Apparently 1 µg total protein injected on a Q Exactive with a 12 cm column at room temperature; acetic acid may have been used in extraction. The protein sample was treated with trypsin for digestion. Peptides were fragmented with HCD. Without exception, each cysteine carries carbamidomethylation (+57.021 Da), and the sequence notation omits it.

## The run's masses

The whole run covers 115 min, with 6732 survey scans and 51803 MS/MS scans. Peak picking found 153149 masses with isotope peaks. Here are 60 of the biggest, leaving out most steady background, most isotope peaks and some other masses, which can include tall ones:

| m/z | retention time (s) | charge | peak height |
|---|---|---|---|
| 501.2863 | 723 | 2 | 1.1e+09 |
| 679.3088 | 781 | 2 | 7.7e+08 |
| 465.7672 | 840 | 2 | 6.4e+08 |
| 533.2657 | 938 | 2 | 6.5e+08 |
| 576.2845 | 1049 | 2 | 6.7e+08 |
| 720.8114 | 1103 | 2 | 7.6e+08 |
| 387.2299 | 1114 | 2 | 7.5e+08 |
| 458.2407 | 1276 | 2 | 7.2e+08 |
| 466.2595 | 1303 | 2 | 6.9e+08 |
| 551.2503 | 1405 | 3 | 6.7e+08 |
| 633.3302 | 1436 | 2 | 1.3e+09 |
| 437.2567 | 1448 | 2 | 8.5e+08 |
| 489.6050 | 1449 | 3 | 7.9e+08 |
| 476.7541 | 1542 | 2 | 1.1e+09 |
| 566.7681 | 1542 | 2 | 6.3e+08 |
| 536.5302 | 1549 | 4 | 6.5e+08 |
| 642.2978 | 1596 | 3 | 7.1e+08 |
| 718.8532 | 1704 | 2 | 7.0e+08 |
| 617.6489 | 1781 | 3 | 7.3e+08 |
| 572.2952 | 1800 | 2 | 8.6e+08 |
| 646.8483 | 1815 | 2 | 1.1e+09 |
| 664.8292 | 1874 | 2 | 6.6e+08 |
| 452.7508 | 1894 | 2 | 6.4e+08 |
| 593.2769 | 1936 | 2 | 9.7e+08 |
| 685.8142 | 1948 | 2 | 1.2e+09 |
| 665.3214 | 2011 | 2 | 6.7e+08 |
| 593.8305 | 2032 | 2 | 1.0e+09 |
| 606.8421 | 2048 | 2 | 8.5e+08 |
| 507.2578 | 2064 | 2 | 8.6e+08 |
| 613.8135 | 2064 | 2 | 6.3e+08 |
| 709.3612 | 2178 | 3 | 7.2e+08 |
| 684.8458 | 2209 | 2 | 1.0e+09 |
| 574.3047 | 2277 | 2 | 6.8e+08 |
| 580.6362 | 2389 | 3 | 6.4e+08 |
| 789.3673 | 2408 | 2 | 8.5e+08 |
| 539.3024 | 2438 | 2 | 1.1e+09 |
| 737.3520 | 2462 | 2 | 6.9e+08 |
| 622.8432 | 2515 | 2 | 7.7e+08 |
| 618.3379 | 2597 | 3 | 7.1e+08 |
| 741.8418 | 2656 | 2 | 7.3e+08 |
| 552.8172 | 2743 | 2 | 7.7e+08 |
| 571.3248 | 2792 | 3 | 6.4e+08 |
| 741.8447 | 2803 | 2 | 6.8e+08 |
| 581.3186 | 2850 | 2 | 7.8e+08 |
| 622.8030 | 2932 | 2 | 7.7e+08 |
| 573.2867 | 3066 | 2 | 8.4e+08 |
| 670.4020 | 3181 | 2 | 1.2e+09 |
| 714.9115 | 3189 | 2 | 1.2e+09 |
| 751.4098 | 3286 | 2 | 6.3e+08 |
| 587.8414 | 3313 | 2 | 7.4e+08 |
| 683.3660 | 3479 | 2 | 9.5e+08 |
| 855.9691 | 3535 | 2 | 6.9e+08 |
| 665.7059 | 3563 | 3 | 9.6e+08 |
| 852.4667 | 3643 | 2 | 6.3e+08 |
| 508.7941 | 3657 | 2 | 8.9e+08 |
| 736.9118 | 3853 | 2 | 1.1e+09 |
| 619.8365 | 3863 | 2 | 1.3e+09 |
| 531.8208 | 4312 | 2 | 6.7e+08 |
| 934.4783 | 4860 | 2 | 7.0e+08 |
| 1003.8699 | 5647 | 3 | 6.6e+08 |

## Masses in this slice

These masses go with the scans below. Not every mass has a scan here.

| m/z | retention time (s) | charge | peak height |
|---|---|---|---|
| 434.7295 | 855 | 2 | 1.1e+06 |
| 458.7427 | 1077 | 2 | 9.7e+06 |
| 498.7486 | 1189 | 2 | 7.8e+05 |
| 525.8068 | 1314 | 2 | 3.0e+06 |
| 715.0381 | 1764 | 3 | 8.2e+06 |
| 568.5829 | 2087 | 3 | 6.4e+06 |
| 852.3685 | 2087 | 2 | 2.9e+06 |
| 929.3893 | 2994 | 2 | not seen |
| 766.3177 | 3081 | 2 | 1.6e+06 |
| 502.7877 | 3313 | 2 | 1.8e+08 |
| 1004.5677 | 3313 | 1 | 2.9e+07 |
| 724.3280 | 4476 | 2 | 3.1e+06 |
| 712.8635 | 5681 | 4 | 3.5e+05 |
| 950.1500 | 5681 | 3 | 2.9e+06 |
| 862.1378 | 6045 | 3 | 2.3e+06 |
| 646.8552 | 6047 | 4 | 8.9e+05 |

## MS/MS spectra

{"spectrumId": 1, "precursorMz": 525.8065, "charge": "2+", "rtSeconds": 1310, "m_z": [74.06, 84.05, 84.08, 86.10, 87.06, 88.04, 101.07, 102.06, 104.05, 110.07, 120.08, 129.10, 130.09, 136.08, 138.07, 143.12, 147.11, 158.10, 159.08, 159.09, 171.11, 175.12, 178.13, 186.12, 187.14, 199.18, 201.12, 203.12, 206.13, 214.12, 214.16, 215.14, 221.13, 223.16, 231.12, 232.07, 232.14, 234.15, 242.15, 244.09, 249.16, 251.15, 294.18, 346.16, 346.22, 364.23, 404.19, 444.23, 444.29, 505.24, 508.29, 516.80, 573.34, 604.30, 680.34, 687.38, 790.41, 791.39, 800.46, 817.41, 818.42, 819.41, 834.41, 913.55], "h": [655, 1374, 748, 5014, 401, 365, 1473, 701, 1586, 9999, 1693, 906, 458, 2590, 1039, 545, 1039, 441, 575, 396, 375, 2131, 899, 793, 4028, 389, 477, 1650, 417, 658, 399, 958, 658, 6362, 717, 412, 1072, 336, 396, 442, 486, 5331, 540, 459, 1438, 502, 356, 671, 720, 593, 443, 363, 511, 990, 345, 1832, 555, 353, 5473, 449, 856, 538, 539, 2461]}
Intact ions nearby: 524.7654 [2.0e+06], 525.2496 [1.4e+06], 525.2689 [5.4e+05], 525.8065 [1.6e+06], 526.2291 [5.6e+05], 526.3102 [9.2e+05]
What it could be:
1. HLINEVVAR | 99%
Marked peaks:
* 84.05 = E-H2O immonium
* 86.10 = L/I immonium
* 87.06 = N immonium
* 102.06 = E immonium
* 110.07 = H immonium
* 143.12 = internal VA-CO
* 171.11 = internal VA
* 175.12 = y1
* 223.16 = a2
* 244.09 = internal NE
* 251.15 = b2
* 346.22 = b3-H2O
* 364.23 = b3
* 444.29 = y4
* 516.80 = precursor-H2O 2+
* 573.34 = y5
* 687.38 = y6
* 800.46 = y7
* 913.55 = y8

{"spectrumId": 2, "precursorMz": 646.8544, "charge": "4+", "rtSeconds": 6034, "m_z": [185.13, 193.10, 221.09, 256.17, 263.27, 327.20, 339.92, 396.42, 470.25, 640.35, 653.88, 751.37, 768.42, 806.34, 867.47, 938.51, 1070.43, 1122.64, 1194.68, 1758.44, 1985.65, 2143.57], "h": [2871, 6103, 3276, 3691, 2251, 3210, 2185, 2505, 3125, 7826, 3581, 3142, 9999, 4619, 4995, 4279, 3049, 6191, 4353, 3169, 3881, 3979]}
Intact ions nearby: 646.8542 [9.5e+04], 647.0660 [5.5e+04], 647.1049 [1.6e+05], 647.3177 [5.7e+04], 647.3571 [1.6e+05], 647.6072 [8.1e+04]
What it could be:
1. GYITLWTGIDSAIAALAVQGIASHR | 90%
Marked peaks:
* 185.13 = internal AI
* 193.10 = a2
* 221.09 = b2
* 256.17 = internal AIA
* 327.20 = internal AIAA
* 470.25 = y4
* 640.35 = y6
* 653.88 = y13 2+
* 751.37 = y7-NH3
* 768.42 = y7
* 867.47 = y8
* 938.51 = y9
* 1122.64 = y11

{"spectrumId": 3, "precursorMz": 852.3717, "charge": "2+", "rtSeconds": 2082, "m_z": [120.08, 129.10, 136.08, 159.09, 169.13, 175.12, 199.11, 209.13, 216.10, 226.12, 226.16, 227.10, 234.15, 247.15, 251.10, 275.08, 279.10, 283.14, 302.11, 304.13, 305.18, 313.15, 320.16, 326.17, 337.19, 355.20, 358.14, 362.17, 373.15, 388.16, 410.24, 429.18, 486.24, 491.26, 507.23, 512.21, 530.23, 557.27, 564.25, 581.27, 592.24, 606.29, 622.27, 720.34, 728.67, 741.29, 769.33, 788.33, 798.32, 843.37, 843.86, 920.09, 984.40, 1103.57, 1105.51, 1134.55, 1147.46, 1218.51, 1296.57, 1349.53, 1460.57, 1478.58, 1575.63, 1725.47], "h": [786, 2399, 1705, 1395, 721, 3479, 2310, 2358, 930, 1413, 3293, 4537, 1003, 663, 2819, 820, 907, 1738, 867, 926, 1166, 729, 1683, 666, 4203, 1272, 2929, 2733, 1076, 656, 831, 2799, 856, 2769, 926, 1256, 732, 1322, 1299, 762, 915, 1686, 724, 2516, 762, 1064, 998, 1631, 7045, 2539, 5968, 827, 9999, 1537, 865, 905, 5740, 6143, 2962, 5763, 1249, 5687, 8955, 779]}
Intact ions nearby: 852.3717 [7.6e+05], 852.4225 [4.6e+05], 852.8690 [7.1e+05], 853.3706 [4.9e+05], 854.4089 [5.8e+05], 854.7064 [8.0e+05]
What it could be:
1. KPEMAYWGCNYER | 99%
Marked peaks:
* 136.08 = Y immonium
* 159.09 = W immonium
* 175.12 = y1
* 199.11 = internal PE-CO
* 209.13 = b2-NH3
* 226.16 = b2
* 227.10 = internal PE
* 275.08 = internal CN
* 337.19 = b3-H2O
* 355.20 = b3
* 358.14 = internal PEM
* 429.18 = internal PEMA
* 486.24 = b4
* 557.27 = b5
* 564.25 = y4-NH3
* 581.27 = y4
* 592.24 = internal PEMAY
* 720.34 = b6
* 741.29 = y5
* 788.33 = y12 2+
* 798.32 = y6
* 843.37 = precursor-H2O 2+
* 843.86 = precursor-NH3 2+
* 984.40 = y7
* 1147.46 = y8
* 1218.51 = y9
* 1349.53 = y10
* 1460.57 = y11-H2O
* 1478.58 = y11
* 1575.63 = y12

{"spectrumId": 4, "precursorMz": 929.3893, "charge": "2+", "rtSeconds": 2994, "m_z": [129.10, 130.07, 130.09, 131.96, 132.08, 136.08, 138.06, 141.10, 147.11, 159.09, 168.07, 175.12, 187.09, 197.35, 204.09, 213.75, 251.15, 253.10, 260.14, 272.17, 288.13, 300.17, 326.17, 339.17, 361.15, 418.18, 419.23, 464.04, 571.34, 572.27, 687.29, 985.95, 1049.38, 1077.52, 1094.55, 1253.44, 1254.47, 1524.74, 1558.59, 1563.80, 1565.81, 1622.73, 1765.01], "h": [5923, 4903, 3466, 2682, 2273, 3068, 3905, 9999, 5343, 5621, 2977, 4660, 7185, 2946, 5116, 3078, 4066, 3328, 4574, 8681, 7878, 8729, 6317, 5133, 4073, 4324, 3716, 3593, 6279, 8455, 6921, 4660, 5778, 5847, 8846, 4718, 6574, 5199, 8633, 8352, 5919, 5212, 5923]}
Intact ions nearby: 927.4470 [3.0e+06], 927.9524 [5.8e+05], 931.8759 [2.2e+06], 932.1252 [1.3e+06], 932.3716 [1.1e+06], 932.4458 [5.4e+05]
What it could be:
1. LWTGFGFSCDDHQCK | 90%
Marked peaks:
* 129.10 = y1-H2O
* 130.09 = y1-NH3
* 147.11 = y1
* 159.09 = W immonium
* 272.17 = a2
* 300.17 = b2
* 418.18 = y3-NH3
* 572.27 = y4
* 687.29 = y5
* 1049.38 = y8
* 1558.59 = y13

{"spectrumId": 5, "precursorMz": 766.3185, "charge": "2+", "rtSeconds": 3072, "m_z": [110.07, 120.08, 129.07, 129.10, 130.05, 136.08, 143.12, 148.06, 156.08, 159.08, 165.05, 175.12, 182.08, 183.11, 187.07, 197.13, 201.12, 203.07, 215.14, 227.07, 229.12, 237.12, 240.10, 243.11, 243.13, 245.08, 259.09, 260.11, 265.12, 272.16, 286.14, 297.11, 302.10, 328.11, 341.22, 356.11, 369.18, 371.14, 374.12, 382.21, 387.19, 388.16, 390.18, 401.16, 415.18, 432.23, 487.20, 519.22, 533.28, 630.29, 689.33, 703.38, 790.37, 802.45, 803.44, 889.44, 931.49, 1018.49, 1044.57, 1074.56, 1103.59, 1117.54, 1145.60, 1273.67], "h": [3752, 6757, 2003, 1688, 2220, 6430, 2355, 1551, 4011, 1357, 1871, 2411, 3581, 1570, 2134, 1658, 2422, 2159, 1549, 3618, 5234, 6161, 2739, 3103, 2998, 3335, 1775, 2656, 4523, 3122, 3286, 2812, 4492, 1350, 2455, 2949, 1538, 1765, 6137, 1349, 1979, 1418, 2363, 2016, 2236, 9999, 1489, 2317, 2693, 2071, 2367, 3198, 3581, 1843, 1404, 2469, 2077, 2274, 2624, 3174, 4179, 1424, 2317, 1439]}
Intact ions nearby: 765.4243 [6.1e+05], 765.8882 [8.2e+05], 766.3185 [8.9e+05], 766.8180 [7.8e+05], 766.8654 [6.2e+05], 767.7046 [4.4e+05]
What it could be:
1. QMIEQMQQMSDY | 90%
Marked peaks:
* 136.08 = Y immonium
* 182.08 = y1
* 260.11 = b2
* 297.11 = y2
* 630.29 = b5
Likely interfering peptide: IDGEVEVTGIEFSH, charge 2, m/z 766.37; its peaks: y1 156.08, b2 229.12, y2 243.11, b3 286.14, y3 390.18, b4 415.18, y4 519.22, y6 689.33, y7 790.37, y8 889.44, y9 1018.49

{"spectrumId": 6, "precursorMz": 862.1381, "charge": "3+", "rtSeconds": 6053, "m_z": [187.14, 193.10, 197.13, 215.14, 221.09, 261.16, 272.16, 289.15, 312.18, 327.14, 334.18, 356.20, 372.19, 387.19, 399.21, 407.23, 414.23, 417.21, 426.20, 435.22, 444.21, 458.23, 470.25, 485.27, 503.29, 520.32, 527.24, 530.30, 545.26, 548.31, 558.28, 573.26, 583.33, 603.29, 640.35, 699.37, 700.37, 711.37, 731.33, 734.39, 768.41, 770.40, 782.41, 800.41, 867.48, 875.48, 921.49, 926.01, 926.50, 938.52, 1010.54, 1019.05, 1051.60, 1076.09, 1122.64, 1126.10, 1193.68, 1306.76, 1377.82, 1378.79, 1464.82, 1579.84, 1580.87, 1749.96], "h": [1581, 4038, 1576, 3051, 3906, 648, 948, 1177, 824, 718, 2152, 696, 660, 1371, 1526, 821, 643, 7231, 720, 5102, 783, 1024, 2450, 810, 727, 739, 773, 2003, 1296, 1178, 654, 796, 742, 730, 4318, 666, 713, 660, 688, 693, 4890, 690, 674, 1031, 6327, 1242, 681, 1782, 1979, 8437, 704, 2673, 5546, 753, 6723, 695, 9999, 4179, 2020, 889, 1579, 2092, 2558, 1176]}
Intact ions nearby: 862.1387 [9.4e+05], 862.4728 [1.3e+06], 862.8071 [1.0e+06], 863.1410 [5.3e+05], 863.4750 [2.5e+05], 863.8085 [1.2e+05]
Same neutral mass as scan 2, at another charge and at about the same time. Recurring here: that scan's b2, y4, y6, y7, y8, y9 and y11.
What it could be:
1. GYITLWTGIDSAIAALAVQGIASHR | 99%
Marked peaks:
* 187.14 = internal IT-CO
* 193.10 = a2
* 197.13 = internal IT-H2O
* 215.14 = internal IT
* 221.09 = b2
* 272.16 = internal TGI
* 312.18 = y2
* 334.18 = b3
* 387.19 = internal TGID
* 399.21 = y3
* 407.23 = a4
* 417.21 = b4-H2O
* 435.22 = b4
* 470.25 = y4
* 520.32 = a5
* 530.30 = b5-H2O
* 548.31 = b5
* 583.33 = y5
* 640.35 = y6
* 734.39 = b6
* 768.41 = y7
* 867.48 = y8
* 875.48 = y18 2+
* 921.49 = y9-NH3
* 926.01 = y19 2+
* 938.52 = y9
* 1010.54 = y20-NH3 2+
* 1019.05 = y20 2+
* 1051.60 = y10
* 1122.64 = y11
* 1126.10 = y22 2+
* 1193.68 = y12
* 1306.76 = y13
* 1464.82 = y15
* 1579.84 = y16
* 1749.96 = y18

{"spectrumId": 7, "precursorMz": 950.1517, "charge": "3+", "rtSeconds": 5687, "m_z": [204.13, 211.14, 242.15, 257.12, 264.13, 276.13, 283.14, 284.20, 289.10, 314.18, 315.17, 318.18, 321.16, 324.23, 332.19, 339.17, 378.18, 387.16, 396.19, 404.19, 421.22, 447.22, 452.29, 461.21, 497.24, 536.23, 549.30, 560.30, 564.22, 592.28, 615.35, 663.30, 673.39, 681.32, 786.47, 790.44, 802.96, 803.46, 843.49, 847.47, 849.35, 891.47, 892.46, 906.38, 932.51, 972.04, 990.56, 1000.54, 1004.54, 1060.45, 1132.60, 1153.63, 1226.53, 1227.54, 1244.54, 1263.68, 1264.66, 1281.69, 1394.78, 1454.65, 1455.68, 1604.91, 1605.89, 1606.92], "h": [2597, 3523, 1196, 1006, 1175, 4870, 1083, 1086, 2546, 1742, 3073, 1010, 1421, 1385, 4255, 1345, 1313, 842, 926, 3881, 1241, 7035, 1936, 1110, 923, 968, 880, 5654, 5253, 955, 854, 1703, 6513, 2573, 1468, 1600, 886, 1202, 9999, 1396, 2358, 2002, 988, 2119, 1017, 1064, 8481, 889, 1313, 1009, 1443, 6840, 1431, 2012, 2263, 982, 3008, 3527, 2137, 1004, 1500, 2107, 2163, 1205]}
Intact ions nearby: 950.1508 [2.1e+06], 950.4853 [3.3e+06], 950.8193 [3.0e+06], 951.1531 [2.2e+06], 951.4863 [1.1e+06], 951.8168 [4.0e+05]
What it could be:
1. FQQCPSTGPGPSPLLQYFGILLDQGK | 99%
Marked peaks:
* 204.13 = y2
* 211.14 = internal PL
* 242.15 = internal LQ
* 257.12 = internal QQ
* 276.13 = b2
* 284.20 = internal GIL
* 289.10 = internal QC
* 314.18 = y3-H2O
* 315.17 = y3-NH3
* 318.18 = internal FGI
* 324.23 = internal PLL
* 332.19 = y3
* 339.17 = internal PGPS
* 387.16 = b3-NH3
* 404.19 = b3
* 447.22 = y4
* 452.29 = internal PLLQ
* 497.24 = internal PSTGPG
* 536.23 = a4
* 549.30 = internal PGPSPL
* 560.30 = y5
* 564.22 = b4
* 615.35 = internal PLLQY
* 673.39 = y6
* 786.47 = y7
* 802.96 = y14 2+
* 803.46 = y14 2+ M+1
* 843.49 = y8
* 849.35 = b7
* 906.38 = b8
* 972.04 = y18 2+
* 990.56 = y9
* 1000.54 = y19 2+
* 1060.45 = b10
* 1153.63 = y10
* 1226.53 = b12-H2O
* 1227.54 = b12-H2O M+1
* 1244.54 = b12
* 1263.68 = y11-H2O
* 1264.66 = y11-NH3
* 1281.69 = y11
* 1394.78 = y12
* 1604.91 = y14

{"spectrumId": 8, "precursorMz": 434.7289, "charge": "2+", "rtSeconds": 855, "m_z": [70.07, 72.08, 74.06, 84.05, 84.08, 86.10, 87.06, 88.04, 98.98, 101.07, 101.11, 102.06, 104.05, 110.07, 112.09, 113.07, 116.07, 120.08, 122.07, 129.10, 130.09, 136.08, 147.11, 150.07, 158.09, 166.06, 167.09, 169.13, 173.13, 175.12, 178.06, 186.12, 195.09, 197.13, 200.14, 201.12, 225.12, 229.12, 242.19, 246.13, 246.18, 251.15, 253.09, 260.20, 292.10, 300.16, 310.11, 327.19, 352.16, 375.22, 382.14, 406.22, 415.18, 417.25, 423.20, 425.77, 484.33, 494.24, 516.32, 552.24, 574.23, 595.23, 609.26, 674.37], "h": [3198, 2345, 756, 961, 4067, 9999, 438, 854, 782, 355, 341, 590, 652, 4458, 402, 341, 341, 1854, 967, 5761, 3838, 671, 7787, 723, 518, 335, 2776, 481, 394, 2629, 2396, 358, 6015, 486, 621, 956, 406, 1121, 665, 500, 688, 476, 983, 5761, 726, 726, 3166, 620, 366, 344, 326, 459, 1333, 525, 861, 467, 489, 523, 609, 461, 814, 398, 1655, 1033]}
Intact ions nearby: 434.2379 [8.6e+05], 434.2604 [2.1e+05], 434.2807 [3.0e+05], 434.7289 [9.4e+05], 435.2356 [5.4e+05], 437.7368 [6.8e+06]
What it could be:
1. GHDLADIK | 99%
Marked peaks:
* 84.08 = K-NH3 immonium
* 86.10 = L/I immonium
* 88.04 = D immonium
* 101.11 = K immonium
* 110.07 = H immonium
* 129.10 = y1-H2O
* 130.09 = y1-NH3
* 147.11 = y1
* 167.09 = a2
* 195.09 = b2
* 201.12 = internal DL-CO
* 229.12 = internal DL
* 242.19 = y2-H2O
* 253.09 = internal HD
* 260.20 = y2
* 292.10 = b3-H2O
* 300.16 = internal DLA
* 310.11 = b3
* 375.22 = y3
* 406.22 = y7 2+
* 415.18 = internal DLAD
* 423.20 = b4
* 494.24 = b5
* 609.26 = b6
* 674.37 = y6

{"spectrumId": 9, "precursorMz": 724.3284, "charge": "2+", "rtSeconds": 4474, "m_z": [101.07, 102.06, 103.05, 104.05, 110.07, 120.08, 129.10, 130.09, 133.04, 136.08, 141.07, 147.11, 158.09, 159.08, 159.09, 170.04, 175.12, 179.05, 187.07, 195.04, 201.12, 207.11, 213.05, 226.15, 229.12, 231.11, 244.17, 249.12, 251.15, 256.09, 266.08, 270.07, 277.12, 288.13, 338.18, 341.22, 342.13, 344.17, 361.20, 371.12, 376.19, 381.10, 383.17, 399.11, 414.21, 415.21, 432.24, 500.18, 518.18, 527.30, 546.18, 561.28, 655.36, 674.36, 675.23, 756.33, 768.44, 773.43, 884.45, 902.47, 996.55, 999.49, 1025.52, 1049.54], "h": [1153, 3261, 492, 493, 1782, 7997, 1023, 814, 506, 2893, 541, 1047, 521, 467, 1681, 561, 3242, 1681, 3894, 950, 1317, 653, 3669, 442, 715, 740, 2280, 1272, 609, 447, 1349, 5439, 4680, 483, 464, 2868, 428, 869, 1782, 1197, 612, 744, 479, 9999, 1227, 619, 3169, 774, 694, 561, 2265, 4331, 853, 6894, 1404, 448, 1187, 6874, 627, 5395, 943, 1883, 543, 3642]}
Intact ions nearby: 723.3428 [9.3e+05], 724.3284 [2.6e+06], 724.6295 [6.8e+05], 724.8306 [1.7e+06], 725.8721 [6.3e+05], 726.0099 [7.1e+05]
What it could be:
1. DN[-17.0265]GEFEVIEAWR | 75%
Marked peaks:
* 102.06 = E immonium
* 120.08 = F immonium
* 158.09 = y1-NH3
* 159.08 = internal GE-CO
* 159.09 = W immonium
* 175.12 = y1
* 187.07 = internal GE
* 195.04 = b2-H2O
* 201.12 = internal EV-CO
* 213.05 = b2
* 229.12 = internal EV
* 249.12 = internal EF-CO
* 270.07 = b3
* 277.12 = internal EF
* 344.17 = y2-NH3
* 361.20 = y2
* 371.12 = a4
* 376.19 = internal FEV
* 381.10 = b4-H2O
* 399.11 = b4
* 415.21 = y3-NH3
* 432.24 = y3
* 546.18 = b5
* 561.28 = y4
* 674.36 = y5
* 675.23 = b6
* 773.43 = y6
* 902.47 = y7
* 1049.54 = y8

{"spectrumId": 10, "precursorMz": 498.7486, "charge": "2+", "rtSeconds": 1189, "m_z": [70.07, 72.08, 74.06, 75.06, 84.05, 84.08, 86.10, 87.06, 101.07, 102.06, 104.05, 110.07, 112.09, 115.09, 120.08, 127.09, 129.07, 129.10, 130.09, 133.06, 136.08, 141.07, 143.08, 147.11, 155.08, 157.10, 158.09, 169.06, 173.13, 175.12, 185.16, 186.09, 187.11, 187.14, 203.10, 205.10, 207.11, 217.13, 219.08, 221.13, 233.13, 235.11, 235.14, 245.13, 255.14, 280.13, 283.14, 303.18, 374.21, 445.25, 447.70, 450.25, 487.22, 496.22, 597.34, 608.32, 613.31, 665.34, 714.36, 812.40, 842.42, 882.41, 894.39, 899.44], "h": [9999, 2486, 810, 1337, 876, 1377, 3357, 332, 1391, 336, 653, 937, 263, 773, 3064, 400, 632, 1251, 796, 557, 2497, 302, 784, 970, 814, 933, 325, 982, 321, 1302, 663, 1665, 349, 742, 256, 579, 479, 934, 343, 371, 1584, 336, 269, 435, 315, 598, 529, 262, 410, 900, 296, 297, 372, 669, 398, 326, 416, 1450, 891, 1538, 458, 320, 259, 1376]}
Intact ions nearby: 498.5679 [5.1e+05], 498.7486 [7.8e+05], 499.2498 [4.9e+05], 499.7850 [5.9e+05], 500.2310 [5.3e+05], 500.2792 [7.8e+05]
What it could be:
1. PGQTYQFR | 90%
Marked peaks:
* 70.07 = P immonium
* 74.06 = T immonium
* 84.05 = Q-NH3 immonium
* 101.07 = Q immonium
* 112.09 = R-NH3 immonium
* 120.08 = F immonium
* 127.09 = a2
* 136.08 = Y immonium
* 155.08 = b2
* 158.09 = y1-NH3
* 175.12 = y1
* 255.14 = a3
* 283.14 = b3
* 450.25 = y3
* 613.31 = y4
* 714.36 = y5
* 842.42 = y6
* 882.41 = y7-NH3
* 899.44 = y7

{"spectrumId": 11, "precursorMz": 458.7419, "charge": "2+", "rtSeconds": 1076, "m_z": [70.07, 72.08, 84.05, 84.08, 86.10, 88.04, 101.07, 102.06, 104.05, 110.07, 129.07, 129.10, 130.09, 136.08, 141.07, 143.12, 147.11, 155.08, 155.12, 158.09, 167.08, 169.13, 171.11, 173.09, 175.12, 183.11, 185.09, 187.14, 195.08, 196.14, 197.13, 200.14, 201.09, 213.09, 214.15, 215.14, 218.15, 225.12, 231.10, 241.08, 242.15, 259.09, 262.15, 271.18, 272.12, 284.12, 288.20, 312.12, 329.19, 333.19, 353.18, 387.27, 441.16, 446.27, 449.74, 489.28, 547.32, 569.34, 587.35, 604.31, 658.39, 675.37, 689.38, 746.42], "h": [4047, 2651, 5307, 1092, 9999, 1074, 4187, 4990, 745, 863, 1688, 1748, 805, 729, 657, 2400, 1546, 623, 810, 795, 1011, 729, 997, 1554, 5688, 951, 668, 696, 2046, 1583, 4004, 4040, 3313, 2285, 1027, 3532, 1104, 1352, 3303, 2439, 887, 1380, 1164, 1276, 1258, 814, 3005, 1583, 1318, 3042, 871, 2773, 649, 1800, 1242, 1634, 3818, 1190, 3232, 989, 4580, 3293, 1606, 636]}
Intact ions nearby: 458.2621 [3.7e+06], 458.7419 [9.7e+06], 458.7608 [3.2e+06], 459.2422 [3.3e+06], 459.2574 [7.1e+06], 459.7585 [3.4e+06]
What it could be:
1. EEAEAVLR | 99%
Marked peaks:
* 72.08 = V immonium
* 84.05 = E-H2O immonium
* 86.10 = L/I immonium
* 102.06 = a1
* 158.09 = y1-NH3
* 175.12 = y1
* 231.10 = a2
* 241.08 = b2-H2O
* 259.09 = b2
* 271.18 = y2-NH3
* 272.12 = internal AEA
* 288.20 = y2
* 312.12 = b3-H2O
* 387.27 = y3
* 441.16 = b4-H2O
* 569.34 = y5-H2O
* 587.35 = y5
* 658.39 = y6

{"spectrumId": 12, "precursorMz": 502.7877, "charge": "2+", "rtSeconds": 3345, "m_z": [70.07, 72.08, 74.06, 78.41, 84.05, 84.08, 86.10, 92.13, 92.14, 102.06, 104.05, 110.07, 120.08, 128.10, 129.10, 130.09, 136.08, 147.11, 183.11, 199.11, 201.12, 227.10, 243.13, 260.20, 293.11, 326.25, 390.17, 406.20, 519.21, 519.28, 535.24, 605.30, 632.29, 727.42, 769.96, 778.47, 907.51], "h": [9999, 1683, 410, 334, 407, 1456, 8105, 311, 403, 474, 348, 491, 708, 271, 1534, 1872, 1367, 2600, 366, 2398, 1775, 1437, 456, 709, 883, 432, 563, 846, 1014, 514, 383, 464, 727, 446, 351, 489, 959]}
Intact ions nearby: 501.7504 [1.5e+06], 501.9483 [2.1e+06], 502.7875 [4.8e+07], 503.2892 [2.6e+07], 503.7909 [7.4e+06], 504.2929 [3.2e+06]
What it could be:
1. PEYELLIK | 99%
Marked peaks:
* 70.07 = P immonium
* 84.05 = E-H2O immonium
* 84.08 = K-NH3 immonium
* 86.10 = L/I immonium
* 102.06 = E immonium
* 129.10 = y1-H2O
* 130.09 = y1-NH3
* 136.08 = Y immonium
* 147.11 = y1
* 199.11 = a2
* 227.10 = b2
* 243.13 = internal EL
* 260.20 = y2
* 293.11 = internal EY
* 390.17 = b3
* 406.20 = internal YEL
* 519.21 = b4
* 519.28 = internal YELL
* 535.24 = internal EYEL
* 632.29 = b5
* 778.47 = y6
* 907.51 = y7

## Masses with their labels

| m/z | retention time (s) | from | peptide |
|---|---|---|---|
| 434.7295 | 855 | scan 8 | GHDLADIK |
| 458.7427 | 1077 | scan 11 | EEAEAVLR |
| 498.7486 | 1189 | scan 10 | PGQTYQFR |
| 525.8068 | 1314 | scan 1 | HLINEVVAR |
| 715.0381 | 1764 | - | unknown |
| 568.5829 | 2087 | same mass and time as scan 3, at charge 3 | KPEMAYWGCNYER |
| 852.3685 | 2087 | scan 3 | KPEMAYWGCNYER |
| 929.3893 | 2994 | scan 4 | LWTGFGFSCDDHQCK |
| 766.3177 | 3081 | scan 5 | QMIEQMQQMSDY |
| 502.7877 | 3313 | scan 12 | PEYELLIK |
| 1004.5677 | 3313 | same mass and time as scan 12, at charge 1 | PEYELLIK |
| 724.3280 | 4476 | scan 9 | DN[-17.0265]GEFEVIEAWR (uncertain) |
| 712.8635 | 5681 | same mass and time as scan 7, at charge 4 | FQQCPSTGPGPSPLLQYFGILLDQGK |
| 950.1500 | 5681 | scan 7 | FQQCPSTGPGPSPLLQYFGILLDQGK |
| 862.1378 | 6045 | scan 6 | GYITLWTGIDSAIAALAVQGIASHR |
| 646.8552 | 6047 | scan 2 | GYITLWTGIDSAIAALAVQGIASHR |